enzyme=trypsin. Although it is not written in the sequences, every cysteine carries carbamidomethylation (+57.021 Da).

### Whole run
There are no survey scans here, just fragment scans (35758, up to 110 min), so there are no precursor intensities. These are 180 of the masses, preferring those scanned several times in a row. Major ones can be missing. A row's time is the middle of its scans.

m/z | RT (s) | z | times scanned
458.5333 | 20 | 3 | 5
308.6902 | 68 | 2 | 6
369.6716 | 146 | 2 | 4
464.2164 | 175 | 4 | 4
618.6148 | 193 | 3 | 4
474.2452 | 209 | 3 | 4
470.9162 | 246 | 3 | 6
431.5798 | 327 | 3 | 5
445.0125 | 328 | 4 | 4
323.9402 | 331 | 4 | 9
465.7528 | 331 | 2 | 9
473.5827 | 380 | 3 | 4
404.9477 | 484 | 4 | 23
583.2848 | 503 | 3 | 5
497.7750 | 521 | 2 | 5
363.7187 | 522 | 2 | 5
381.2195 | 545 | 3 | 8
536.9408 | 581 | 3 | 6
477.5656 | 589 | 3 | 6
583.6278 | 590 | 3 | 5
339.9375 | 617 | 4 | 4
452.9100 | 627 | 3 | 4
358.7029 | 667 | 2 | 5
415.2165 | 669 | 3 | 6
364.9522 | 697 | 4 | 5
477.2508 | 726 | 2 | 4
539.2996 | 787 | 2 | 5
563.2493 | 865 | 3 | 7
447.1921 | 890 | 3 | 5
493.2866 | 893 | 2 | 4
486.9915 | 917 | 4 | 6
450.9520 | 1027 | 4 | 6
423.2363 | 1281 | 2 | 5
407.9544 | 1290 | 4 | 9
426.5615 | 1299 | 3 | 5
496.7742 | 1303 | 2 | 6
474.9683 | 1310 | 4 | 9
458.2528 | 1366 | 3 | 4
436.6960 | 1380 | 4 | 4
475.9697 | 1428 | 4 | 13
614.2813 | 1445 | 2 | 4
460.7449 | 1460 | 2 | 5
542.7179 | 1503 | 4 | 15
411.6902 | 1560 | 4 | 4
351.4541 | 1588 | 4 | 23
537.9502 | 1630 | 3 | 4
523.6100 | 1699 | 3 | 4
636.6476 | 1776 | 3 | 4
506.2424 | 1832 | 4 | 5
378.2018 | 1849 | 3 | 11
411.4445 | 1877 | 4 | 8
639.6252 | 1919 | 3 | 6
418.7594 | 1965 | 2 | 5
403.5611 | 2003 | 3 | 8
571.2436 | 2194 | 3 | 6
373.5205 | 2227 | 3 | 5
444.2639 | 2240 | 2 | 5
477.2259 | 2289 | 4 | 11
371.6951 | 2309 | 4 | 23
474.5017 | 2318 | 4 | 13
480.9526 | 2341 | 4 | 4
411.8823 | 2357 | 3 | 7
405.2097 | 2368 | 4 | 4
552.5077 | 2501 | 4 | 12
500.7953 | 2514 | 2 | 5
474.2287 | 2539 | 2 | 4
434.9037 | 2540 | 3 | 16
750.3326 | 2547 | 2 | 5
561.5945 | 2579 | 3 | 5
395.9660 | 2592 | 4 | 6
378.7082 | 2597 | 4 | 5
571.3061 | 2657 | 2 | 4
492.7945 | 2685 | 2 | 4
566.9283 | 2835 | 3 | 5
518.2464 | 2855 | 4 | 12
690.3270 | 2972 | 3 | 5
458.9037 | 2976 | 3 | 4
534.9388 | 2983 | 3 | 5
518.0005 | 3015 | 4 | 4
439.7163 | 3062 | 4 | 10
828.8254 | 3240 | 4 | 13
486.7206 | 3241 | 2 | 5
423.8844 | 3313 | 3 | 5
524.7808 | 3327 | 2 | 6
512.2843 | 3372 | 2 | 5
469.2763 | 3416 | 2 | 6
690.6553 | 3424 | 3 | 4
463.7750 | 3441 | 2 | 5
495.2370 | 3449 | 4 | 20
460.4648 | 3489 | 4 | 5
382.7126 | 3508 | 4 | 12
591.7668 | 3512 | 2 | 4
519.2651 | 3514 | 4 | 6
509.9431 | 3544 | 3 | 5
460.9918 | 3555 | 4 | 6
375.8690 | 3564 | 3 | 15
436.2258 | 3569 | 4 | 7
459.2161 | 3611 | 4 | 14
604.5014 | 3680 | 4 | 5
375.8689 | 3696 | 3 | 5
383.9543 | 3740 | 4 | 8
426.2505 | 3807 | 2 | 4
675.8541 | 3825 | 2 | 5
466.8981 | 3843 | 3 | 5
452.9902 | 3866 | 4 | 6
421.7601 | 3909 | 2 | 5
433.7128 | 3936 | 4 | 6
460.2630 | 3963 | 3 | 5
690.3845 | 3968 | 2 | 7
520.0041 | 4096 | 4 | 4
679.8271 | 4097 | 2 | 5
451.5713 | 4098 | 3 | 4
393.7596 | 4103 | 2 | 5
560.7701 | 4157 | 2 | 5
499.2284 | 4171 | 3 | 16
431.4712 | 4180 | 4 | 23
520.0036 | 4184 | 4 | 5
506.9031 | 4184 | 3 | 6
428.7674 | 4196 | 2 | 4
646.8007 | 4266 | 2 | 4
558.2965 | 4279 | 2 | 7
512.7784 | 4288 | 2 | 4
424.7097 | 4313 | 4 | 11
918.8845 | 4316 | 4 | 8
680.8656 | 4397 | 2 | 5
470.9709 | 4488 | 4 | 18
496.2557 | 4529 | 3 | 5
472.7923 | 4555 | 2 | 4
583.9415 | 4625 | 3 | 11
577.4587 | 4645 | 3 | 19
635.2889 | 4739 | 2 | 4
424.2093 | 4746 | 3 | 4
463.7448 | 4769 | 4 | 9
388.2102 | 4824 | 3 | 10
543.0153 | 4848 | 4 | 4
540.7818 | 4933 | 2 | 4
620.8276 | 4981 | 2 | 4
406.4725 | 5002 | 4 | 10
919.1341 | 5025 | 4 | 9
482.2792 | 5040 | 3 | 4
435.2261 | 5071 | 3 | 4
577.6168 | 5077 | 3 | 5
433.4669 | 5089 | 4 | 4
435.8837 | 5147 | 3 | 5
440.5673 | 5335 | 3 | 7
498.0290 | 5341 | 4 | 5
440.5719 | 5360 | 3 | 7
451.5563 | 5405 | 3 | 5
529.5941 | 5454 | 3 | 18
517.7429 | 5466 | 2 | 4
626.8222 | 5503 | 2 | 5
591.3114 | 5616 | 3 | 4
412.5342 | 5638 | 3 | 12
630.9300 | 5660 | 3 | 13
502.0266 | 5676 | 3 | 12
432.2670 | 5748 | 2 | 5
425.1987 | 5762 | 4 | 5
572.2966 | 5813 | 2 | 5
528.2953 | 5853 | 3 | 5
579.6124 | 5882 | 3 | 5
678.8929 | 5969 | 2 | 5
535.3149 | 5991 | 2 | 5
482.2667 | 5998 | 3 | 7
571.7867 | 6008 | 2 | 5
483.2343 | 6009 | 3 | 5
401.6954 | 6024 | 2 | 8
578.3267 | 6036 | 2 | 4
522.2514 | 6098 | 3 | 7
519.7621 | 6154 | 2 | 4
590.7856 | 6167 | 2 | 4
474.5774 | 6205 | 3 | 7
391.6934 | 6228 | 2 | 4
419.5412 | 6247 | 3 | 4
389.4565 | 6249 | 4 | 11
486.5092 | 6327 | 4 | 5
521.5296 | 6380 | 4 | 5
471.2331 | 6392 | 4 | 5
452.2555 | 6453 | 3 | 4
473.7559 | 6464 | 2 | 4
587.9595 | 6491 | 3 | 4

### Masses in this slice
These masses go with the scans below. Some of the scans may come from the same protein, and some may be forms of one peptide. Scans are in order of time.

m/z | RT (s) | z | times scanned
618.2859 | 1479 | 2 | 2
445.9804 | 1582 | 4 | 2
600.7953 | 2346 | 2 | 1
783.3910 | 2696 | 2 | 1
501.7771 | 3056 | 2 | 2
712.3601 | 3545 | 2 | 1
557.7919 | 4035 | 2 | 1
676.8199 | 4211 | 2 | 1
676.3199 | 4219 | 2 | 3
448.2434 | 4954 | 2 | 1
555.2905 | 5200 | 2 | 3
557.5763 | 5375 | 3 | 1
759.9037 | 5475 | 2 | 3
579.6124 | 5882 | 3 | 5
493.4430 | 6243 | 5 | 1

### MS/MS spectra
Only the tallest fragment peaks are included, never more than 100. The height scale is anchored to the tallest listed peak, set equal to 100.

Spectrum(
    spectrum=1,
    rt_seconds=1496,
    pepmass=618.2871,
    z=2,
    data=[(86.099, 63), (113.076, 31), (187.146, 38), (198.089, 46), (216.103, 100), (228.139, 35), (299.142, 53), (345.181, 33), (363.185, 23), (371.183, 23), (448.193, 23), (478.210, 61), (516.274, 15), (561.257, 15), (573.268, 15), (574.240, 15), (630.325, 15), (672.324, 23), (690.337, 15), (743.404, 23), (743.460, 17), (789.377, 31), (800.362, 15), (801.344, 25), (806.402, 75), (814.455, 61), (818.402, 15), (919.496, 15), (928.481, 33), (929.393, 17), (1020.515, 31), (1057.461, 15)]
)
Best hit: no reliable match

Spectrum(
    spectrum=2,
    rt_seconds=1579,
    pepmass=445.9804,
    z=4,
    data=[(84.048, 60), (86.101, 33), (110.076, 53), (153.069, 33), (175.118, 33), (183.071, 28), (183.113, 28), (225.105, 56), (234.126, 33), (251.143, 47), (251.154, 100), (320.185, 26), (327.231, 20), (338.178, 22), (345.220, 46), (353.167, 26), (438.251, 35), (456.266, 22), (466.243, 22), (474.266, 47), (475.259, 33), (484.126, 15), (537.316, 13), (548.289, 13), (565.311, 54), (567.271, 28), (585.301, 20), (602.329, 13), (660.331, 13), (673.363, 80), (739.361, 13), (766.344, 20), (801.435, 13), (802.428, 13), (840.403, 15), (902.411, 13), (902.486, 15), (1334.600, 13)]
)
Best hit: IHSQVEANTQAQEGLR
Estimated confidence: 99%
Source protein: Tetratricopeptide repeat protein (B0X64_03380, A0A2A6UWK5)
Ions assigned: 251.154 -> b2, 673.363 -> y6, 225.105 -> b4-NH3(2+), 565.311 -> b5, 474.266 -> y4, 345.220 -> y3, 438.251 -> a4, 175.118 -> y1, 338.178 -> b3, 456.266 -> y4-H2O, 466.243 -> b4, 585.301 -> y5-NH3, 902.486 -> y8, 537.316 -> a5, 548.289 -> b5-NH3, 602.329 -> y5, 801.435 -> y7, 802.428 -> y7 isotope

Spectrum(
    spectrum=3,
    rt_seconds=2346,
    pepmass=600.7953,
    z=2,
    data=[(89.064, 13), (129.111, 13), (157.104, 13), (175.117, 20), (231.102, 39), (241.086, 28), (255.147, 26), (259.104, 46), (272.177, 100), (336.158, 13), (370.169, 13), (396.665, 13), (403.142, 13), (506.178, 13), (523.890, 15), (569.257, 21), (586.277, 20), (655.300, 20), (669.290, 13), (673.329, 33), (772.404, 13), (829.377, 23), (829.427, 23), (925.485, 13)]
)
Best hit: EELGVSAQDPR
Estimated confidence: 99%
Source protein: a variant or close relative of Guanosine-3',5'-bis(Diphosphate) 3'-pyrophosphohydrolase (spoT, A0A238GVJ3)
Ions assigned: 272.177 -> y2, 259.104 -> b2, 231.102 -> a2, 673.329 -> y6, 241.086 -> b2-H2O, 255.147 -> y2-NH3, 829.427 -> y8, 569.257 -> y5-NH3, 175.117 -> y1, 586.277 -> y5, 655.300 -> y6-H2O, 370.169 -> y3-NH3, 772.404 -> y7, 129.111 -> R immonium, 925.485 -> y9-NH3

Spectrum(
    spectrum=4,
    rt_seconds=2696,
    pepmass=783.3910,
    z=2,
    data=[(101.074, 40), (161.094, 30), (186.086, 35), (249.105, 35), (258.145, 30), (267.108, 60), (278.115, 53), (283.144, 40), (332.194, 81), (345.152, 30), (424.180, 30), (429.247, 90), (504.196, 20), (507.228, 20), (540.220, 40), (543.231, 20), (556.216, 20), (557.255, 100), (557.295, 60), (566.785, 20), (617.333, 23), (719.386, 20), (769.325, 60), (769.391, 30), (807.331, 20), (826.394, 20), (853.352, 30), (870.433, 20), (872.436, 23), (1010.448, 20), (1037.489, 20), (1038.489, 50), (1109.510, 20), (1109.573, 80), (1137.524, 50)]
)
Best hit: GLRDDPDTPAVPGQK
Estimated confidence: 90%
Source protein: Nitrogen fixation protein NifU (AA973_01090, A0A1A9H9P8)
Ions assigned: 557.255 -> b5, 429.247 -> y4, 332.194 -> y3, 769.325 -> b7, 1038.489 -> b10, 1137.524 -> b11, 540.220 -> b5-NH3, 258.145 -> y2-NH3, 853.352 -> b8-NH3

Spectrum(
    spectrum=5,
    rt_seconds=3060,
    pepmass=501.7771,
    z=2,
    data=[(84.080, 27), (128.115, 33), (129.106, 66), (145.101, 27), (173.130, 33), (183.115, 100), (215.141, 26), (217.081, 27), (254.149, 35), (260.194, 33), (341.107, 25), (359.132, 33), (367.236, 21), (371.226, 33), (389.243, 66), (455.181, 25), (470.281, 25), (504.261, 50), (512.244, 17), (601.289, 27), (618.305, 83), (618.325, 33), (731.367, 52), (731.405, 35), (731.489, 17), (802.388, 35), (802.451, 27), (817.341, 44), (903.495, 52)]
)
Best hit: VTALNN(deam)ELK
Estimated confidence: 90%
Other possibilities: VTALN(deam)NELK - 5%
The site of the modification is ambiguous.
Source protein: Adhesin (alpB, A0PAR1)
Ions assigned, taking the likeliest candidate: 183.115 -> b2-H2O, 618.305 -> y5, 129.106 -> y1-H2O, 389.243 -> y3, 903.495 -> y8, 504.261 -> y4, 254.149 -> b3-H2O, 731.405 -> y6, 173.130 -> a2, 260.194 -> y2, 371.226 -> y3-H2O, 84.080 -> K-NH3 immonium, 601.289 -> y5-NH3, 802.451 -> y7, 367.236 -> b4-H2O

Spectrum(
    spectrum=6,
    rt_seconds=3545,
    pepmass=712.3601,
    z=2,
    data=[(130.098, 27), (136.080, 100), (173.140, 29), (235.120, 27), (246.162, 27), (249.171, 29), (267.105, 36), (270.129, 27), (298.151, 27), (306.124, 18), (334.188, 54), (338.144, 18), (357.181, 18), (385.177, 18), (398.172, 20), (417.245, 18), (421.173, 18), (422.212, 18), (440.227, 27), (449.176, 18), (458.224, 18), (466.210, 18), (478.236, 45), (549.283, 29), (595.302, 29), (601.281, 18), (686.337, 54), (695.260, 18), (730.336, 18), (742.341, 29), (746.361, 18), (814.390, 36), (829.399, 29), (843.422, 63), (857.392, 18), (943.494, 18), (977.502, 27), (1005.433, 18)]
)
Best hit: IGYLYQHAETTK
Estimated confidence: 99%
Source protein: Outer membrane protein (BB413_05705, A0A2A6XG98)
Ions assigned: 334.188 -> b3, 686.337 -> y6, 478.236 -> y4, 814.390 -> y7, 549.283 -> y5, 977.502 -> y8, 338.144 -> internal HAE, 857.392 -> b7-H2O

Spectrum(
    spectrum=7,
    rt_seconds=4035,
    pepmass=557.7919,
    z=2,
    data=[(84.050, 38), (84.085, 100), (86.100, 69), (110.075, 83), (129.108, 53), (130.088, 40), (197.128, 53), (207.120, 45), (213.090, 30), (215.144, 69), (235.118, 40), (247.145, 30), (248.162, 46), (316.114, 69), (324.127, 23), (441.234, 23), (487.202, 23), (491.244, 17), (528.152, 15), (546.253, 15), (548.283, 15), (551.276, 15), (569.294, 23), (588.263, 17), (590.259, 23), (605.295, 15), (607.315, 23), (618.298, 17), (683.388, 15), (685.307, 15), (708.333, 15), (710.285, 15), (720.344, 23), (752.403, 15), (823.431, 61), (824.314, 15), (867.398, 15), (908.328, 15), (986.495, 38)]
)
Best hit: KYAEDFITK
Estimated confidence: 99%
Source protein: Flagellar biosynthesis protein FlhA (flhA, O06758)
Ions assigned: 86.100 -> L/I immonium, 823.431 -> y7, 248.162 -> y2, 130.088 -> y1-NH3, 986.495 -> y8, 590.259 -> b5-NH3, 752.403 -> y6

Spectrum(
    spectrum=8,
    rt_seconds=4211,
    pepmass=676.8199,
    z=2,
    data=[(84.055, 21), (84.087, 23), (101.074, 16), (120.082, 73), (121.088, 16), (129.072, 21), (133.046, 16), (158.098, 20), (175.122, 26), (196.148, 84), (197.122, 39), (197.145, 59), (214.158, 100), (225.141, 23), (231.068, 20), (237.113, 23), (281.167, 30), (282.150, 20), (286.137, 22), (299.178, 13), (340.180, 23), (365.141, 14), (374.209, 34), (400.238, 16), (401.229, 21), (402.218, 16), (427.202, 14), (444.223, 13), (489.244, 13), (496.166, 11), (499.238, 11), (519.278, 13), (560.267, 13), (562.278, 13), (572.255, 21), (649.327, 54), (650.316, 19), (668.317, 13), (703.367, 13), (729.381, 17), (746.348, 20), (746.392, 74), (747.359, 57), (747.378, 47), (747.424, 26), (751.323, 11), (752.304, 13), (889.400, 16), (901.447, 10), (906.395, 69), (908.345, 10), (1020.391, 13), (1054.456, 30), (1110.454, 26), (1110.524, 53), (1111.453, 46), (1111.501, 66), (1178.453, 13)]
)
Best hit: QIGFCPSTSQAR isolated at M+1
Estimated confidence: 80%
Source protein: Tyrosine--tRNA ligase (tyrS, A0ABD7CCW0), if the peptide is right
Ions assigned: 214.158 -> a2, 746.392 -> y7, 120.082 -> F immonium, 906.395 -> y8, 649.327 -> y6, 1110.524 -> y10, 374.209 -> y3, 281.167 -> b3-H2O, 175.122 -> y1, 286.137 -> internal PST, 158.098 -> y1-NH3, 282.150 -> b3-NH3, 729.381 -> y7-NH3, 133.046 -> C(cam) immonium, 889.400 -> y8-NH3, 101.074 -> a1, 121.088 -> F immonium isotope, 299.178 -> b3, 444.223 -> y4-NH3, 562.278 -> y5

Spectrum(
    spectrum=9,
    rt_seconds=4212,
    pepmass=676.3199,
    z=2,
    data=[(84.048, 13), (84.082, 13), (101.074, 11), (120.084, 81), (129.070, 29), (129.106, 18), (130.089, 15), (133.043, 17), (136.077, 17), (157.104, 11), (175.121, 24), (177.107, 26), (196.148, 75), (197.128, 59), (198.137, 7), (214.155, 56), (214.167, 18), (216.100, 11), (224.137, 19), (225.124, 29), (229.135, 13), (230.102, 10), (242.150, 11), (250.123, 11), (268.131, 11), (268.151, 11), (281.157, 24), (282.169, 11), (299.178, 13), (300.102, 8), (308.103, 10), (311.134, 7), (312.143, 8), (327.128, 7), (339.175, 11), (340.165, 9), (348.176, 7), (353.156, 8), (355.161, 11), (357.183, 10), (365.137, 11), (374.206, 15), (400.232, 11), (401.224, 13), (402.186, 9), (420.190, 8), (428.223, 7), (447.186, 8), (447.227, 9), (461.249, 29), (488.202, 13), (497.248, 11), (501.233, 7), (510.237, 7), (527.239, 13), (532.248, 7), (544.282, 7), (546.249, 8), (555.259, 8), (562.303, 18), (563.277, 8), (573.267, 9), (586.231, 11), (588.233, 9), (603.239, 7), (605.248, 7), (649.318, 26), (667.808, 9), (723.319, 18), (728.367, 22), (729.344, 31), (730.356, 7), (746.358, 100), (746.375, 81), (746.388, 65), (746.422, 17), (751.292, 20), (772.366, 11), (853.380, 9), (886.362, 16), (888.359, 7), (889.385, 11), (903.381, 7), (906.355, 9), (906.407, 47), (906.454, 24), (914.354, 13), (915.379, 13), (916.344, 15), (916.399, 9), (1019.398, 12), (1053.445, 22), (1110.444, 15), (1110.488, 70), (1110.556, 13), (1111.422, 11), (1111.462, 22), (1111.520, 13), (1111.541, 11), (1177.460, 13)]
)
Best hit: QIGFCPSTSQAR
Estimated confidence: 99%
Source protein: Tyrosine--tRNA ligase (tyrS, A0ABD7CCW0)
Ions assigned: 746.375 -> y7, 1110.488 -> y10, 214.155 -> a2, 906.407 -> y8, 729.344 -> y7-NH3, 225.124 -> b2-NH3, 461.249 -> y4, 649.318 -> y6, 281.157 -> b3-H2O, 175.121 -> y1, 728.367 -> y7-H2O, 1053.445 -> y9, 224.137 -> b2-H2O, 562.303 -> y5, 133.043 -> C(cam) immonium, 374.206 -> y3, 299.178 -> b3, 527.239 -> y9(2+), 229.135 -> y2-NH3, 101.074 -> a1, 242.150 -> b2, 772.366 -> b7-H2O, 889.385 -> y8-NH3, 357.183 -> y3-NH3, 667.808 -> p-NH3(2+), 428.223 -> b4-H2O, 501.233 -> internal PSTSQ, 544.282 -> y5-H2O, 730.356 -> y7-NH3 isotope

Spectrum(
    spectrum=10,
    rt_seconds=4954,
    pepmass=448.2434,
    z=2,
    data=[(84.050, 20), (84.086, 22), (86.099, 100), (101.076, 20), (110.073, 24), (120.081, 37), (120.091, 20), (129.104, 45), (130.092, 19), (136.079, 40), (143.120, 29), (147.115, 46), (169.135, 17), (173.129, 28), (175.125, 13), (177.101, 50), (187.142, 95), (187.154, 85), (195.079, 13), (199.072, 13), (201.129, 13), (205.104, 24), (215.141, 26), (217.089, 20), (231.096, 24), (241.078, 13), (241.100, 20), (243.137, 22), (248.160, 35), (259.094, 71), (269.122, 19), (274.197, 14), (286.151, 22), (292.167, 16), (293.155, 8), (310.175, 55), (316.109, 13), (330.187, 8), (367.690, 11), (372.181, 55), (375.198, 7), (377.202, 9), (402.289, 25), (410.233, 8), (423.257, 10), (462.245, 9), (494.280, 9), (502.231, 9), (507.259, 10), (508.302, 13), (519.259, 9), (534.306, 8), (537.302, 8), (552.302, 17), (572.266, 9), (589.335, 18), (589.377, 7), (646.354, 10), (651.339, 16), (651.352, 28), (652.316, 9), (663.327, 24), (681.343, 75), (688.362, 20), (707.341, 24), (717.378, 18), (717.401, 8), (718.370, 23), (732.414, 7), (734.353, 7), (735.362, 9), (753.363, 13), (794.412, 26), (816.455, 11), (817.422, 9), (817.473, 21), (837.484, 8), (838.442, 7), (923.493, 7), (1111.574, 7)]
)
Best hit: TLEELYK
Estimated confidence: 99%
Source protein: Methyltransferase (BB432_03735, A0AAX0RIU9)
Ions assigned: 86.099 -> L/I immonium, 187.142 -> a2, 681.343 -> y5, 310.175 -> y2, 372.181 -> internal LEE, 147.115 -> y1, 129.104 -> y1-H2O, 215.141 -> b2, 794.412 -> y6, 663.327 -> y5-H2O, 552.302 -> y4, 292.167 -> y2-H2O, 423.257 -> y3, 534.306 -> y4-H2O, 293.155 -> y2-NH3

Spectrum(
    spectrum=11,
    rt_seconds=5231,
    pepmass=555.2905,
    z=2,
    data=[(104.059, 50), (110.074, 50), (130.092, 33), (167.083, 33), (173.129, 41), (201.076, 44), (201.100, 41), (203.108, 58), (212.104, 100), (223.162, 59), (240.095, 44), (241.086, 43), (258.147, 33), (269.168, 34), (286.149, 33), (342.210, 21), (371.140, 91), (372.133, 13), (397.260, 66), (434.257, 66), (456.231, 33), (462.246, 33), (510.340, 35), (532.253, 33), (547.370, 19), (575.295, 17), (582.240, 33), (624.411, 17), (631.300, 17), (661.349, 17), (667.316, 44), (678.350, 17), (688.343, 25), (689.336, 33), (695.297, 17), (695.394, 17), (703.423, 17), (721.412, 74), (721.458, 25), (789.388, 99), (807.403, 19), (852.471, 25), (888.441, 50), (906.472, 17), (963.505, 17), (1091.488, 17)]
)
Best hit: QEMPNLHLK
Estimated confidence: 99%
Source protein: Aminodeoxyfutalosine synthase (mqnE, A0AAE7TSM8)
Ions assigned: 371.140 -> b3-H2O, 397.260 -> y3, 110.074 -> H immonium, 240.095 -> b2-H2O, 241.086 -> b2-NH3, 510.340 -> y4, 130.092 -> y1-NH3, 456.231 -> internal MPNL, 462.246 -> internal PNLH, 582.240 -> b5-H2O, 721.458 -> y6, 852.471 -> y7, 624.411 -> y5, 963.505 -> b8, 695.297 -> b6-H2O, 372.133 -> b3-NH3

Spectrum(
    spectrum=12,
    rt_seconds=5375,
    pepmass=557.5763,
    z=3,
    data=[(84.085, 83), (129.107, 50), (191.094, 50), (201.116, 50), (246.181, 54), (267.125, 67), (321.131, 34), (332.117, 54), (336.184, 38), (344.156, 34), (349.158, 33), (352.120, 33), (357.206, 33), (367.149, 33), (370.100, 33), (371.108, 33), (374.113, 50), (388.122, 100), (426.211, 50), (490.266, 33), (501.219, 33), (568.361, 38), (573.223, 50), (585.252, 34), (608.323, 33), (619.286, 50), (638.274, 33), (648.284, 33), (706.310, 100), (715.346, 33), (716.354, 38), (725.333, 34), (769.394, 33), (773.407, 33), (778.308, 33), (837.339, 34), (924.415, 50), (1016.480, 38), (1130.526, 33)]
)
Best hit: LEEEM(ox)VSMSEDEVK
Estimated confidence: 95%
Other possibilities: LEEEMVSM(ox)SEDEVK - 5%
The site of the modification is ambiguous.
Source protein: Ribosome-binding ATPase YchF (ychF, A0A1Q9J8R5)
Ions assigned, taking the likeliest candidate: 706.310 -> y6, 246.181 -> y2, 374.113 -> internal EDE, 619.286 -> y5, 924.415 -> y8, 837.339 -> y7, 357.206 -> y3-H2O, 490.266 -> y4, 501.219 -> b4

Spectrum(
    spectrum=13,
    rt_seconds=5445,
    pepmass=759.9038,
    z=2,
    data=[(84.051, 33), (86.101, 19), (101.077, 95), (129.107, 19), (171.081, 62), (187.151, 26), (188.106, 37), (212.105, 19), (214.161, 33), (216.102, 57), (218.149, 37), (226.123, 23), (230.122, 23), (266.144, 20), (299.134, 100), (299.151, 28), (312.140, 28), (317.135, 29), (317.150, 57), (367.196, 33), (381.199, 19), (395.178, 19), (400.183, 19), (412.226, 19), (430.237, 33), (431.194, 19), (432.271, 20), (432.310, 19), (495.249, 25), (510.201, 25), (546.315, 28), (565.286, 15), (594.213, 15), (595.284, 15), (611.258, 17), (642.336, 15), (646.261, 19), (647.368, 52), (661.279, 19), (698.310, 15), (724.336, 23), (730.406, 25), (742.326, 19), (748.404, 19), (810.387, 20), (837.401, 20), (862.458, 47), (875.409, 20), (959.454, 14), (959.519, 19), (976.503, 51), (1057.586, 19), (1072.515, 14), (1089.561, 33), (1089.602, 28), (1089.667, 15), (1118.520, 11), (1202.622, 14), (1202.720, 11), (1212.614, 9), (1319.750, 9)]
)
Best hit: STQLLNNTTNTLAK
Estimated confidence: 99%
Source protein: Adhesin (alpB, A0PAR1)
Ions assigned: 299.134 -> b3-H2O, 171.081 -> b2-H2O, 317.150 -> b3, 647.368 -> y6, 976.503 -> y9, 862.458 -> y8, 218.149 -> y2, 430.237 -> b4, 546.315 -> y5, 1089.602 -> y10, 730.406 -> y7-H2O, 432.271 -> y4, 748.404 -> y7, 412.226 -> b4-H2O, 431.194 -> internal NNTT, 959.454 -> y9-NH3, 1202.720 -> y11

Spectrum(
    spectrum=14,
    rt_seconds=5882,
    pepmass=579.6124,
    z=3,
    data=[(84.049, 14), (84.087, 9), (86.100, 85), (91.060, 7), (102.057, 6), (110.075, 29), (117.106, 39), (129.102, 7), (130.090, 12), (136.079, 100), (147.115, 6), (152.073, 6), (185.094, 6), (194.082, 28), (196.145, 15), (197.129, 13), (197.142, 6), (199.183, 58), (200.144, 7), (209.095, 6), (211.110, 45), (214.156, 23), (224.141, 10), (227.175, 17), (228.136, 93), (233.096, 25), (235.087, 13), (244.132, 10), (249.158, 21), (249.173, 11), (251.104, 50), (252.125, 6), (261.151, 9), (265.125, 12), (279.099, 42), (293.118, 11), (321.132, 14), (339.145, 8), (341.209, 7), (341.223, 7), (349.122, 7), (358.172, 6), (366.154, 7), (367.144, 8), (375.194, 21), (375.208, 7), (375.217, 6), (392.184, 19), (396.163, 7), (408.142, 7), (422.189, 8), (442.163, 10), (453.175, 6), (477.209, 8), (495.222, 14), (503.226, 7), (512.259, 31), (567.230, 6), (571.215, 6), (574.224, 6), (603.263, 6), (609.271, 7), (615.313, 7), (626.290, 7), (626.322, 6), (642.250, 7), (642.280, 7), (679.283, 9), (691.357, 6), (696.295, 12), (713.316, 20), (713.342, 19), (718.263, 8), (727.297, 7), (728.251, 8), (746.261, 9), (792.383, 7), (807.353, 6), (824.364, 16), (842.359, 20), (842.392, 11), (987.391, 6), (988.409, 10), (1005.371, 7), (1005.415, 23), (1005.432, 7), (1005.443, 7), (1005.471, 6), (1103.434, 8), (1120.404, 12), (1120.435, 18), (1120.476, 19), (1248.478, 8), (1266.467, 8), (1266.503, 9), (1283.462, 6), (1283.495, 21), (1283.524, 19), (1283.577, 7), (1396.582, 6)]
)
Best hit: VQIIYDYESNHNNK
Estimated confidence: 99%
Source protein: phospholipase D (AM496_02630, A0ABD4B6I4)
Ions assigned: 136.079 -> Y immonium, 228.136 -> b2, 211.110 -> b2-NH3, 512.259 -> y4, 375.194 -> y3, 842.359 -> y7, 392.184 -> internal IYD, 1120.476 -> y9, 1283.524 -> y10, 713.342 -> y6, 824.364 -> y7-H2O, 495.222 -> y4-NH3, 321.132 -> internal SNH-H2O, 130.090 -> y1-NH3, 696.295 -> y6-NH3, 442.163 -> internal YDY, 244.132 -> y2-NH3, 988.409 -> y8-NH3, 1266.503 -> y10-NH3, 261.151 -> y2, 339.145 -> internal SNH, 1103.434 -> y9-NH3, 129.102 -> y1-H2O, 642.280 -> y10(2+), 341.223 -> b3, 503.226 -> y8(2+), 200.144 -> a2, 366.154 -> internal NHN, 1005.443 -> y8, 408.142 -> internal DYE, 626.290 -> y5, 609.271 -> y5-NH3, 987.391 -> y8-H2O, 147.115 -> y1, 102.057 -> E immonium, 358.172 -> y3-NH3, 1396.582 -> y11, 571.215 -> internal YDYE

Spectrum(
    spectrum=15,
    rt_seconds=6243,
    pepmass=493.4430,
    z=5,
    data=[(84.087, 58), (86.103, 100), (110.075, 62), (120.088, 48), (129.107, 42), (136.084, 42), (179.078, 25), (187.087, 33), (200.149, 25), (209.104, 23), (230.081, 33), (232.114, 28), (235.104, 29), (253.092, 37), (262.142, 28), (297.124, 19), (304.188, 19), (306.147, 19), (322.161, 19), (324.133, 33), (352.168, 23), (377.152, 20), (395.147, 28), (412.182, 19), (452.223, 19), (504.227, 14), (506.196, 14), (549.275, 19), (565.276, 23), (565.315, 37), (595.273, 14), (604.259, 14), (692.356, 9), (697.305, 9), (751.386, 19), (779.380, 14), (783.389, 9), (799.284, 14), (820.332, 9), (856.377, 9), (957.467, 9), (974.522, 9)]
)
Best hit: no confident match

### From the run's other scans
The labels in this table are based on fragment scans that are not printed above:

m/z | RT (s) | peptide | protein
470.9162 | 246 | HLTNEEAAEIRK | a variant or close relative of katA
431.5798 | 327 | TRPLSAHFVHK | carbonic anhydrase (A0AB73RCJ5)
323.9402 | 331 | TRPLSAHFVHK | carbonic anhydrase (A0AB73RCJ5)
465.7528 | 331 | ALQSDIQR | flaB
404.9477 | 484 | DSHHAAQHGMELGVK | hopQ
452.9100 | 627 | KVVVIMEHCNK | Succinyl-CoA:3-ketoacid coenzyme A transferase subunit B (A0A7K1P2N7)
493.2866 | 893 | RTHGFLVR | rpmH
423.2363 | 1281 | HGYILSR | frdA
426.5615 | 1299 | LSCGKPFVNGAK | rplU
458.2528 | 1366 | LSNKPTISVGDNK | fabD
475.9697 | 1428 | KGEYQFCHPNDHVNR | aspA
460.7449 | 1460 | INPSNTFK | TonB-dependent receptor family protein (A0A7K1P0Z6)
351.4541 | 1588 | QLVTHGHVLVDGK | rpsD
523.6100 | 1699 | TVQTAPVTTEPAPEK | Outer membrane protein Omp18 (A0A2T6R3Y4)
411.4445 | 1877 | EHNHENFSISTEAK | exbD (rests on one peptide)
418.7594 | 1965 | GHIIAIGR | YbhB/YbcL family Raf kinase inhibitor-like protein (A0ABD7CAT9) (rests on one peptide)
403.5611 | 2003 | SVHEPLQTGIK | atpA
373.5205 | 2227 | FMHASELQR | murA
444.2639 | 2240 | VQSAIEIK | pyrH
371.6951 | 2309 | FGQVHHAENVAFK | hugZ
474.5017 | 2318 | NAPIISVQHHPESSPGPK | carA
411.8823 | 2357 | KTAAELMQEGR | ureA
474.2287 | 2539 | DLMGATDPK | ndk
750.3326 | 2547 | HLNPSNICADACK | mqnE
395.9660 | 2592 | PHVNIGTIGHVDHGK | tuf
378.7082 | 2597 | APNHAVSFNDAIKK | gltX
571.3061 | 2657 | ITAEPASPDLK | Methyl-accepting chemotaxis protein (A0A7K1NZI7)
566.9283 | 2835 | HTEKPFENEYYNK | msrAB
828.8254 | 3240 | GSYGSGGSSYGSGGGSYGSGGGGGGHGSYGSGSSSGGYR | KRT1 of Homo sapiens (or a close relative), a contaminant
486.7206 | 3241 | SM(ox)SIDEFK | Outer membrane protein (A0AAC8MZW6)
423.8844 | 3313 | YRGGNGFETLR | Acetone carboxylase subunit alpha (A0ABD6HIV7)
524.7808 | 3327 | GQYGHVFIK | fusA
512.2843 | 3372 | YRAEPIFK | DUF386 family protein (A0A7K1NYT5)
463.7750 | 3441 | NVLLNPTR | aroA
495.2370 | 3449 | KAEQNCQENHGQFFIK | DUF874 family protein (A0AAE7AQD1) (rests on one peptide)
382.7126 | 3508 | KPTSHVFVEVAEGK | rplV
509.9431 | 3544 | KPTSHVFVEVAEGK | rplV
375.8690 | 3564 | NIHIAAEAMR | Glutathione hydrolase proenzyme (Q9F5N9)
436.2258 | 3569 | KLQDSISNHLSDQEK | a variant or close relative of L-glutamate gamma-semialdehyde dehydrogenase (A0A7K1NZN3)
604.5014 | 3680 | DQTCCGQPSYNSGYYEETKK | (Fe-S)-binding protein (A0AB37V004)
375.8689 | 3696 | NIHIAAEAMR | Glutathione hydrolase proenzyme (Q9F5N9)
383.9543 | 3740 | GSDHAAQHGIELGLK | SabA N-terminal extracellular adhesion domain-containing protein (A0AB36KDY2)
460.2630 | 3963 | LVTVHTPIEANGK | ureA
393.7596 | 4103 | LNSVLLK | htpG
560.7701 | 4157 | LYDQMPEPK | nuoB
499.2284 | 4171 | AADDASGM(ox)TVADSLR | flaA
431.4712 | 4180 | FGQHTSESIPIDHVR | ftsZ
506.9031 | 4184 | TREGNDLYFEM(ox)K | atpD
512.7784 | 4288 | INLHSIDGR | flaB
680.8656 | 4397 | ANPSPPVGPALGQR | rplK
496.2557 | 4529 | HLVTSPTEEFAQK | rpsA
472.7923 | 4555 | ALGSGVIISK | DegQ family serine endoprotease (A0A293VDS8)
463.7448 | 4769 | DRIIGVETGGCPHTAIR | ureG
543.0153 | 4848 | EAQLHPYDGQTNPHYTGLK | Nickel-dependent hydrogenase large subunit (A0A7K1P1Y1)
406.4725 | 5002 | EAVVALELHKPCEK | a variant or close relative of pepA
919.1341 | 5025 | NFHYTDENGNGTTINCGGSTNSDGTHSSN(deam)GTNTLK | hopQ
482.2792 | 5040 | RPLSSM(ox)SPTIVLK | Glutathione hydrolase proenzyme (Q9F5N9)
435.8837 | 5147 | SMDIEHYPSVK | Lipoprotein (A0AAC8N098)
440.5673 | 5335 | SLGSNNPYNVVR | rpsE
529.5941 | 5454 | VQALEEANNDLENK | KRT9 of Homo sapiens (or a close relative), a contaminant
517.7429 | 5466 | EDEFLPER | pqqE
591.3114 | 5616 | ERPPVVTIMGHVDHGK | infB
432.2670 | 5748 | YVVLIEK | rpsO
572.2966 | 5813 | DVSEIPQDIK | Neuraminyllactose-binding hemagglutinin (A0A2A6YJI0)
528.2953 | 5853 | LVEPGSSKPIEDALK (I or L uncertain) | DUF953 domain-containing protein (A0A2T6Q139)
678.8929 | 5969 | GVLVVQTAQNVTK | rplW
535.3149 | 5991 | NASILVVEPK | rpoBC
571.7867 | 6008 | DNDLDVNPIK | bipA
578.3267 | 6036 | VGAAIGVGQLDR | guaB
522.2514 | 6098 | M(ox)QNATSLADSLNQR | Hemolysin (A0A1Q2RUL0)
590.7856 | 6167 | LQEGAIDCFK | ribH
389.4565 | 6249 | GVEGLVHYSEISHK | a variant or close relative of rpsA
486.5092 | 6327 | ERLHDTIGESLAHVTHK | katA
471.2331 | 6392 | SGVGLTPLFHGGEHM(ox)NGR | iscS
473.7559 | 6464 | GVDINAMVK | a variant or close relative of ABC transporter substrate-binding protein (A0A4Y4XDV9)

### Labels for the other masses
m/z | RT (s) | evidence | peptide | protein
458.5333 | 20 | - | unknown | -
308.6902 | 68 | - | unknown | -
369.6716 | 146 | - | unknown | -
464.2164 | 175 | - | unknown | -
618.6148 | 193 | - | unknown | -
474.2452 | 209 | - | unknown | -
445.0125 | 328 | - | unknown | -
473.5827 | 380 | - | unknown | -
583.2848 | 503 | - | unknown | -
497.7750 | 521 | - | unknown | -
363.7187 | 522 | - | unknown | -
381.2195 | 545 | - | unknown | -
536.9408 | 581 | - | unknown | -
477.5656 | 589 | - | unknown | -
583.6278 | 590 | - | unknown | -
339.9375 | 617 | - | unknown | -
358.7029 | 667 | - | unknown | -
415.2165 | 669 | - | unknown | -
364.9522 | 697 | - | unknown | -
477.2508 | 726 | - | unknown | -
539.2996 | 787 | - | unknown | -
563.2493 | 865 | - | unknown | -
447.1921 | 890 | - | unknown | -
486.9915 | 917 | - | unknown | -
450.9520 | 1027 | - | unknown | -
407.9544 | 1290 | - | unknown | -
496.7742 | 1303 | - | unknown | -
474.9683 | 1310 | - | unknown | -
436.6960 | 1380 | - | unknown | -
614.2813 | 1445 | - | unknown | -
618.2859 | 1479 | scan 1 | unknown | -
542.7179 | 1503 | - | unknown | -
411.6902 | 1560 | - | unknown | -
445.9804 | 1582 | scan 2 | IHSQVEANTQAQEGLR | Tetratricopeptide repeat protein (A0A2A6UWK5)
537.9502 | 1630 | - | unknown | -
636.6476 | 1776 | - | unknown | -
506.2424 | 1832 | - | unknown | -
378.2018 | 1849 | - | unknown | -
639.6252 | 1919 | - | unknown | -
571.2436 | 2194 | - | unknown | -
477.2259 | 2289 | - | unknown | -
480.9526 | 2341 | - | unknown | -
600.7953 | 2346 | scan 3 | EELGVSAQDPR | a variant or close relative of spoT
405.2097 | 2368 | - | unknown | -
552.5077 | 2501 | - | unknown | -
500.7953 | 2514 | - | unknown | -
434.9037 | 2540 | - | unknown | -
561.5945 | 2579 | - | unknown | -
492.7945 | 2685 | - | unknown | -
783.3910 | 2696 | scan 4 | GLRDDPDTPAVPGQK | Nitrogen fixation protein NifU (A0A1A9H9P8)
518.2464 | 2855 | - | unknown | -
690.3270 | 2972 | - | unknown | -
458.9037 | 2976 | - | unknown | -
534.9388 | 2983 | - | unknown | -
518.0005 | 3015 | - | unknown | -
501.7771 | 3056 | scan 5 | VTALNN(deam)ELK (site uncertain) | alpB
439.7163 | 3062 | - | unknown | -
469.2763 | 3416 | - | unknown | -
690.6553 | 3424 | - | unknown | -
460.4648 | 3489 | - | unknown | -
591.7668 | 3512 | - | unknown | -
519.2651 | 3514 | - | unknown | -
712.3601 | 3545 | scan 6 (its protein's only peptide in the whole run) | IGYLYQHAETTK | Outer membrane protein (A0A2A6XG98) (rests on one peptide)
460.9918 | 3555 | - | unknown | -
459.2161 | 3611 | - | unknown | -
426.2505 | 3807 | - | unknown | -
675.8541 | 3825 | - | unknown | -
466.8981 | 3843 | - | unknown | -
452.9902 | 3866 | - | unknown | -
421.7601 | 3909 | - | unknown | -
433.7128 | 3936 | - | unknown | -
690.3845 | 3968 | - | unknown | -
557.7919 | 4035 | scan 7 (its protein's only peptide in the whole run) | KYAEDFITK | flhA (rests on one peptide)
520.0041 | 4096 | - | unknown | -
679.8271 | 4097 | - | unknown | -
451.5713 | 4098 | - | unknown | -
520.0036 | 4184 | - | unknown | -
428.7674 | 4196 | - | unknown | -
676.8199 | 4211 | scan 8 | QIGFCPSTSQAR isolated at M+1 (uncertain) | tyrS, if the peptide is right
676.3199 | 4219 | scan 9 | QIGFCPSTSQAR | tyrS
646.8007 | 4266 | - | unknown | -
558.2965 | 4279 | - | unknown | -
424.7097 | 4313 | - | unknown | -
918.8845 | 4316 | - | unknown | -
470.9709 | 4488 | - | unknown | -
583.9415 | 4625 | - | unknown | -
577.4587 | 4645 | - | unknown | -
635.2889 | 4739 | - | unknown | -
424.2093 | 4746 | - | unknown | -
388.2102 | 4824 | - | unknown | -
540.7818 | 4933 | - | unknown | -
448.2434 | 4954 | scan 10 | TLEELYK | Methyltransferase (A0AAX0RIU9)
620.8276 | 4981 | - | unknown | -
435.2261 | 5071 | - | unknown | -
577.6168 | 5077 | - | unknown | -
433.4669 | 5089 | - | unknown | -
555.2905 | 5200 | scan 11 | QEMPNLHLK | mqnE
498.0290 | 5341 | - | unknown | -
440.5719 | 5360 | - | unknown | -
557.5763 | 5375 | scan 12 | LEEEM(ox)VSMSEDEVK (site uncertain) | ychF
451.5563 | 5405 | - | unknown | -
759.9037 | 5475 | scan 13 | STQLLNNTTNTLAK | alpB
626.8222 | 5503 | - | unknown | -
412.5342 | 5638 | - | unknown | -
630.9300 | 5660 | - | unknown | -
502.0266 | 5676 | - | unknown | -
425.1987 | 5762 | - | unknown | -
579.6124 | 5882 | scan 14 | VQIIYDYESNHNNK | phospholipase D (A0ABD4B6I4)
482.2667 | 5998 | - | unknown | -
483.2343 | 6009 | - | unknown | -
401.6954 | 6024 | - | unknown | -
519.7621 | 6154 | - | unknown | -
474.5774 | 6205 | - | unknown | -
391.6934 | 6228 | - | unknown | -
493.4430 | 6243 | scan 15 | unknown | -
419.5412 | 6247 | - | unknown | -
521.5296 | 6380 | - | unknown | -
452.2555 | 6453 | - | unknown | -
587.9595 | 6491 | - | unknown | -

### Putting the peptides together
- Scans 5 and 13: 2 peptides of Adhesin (alpB, A0PAR1). These scans cover residues 318-340 of its 525 residues.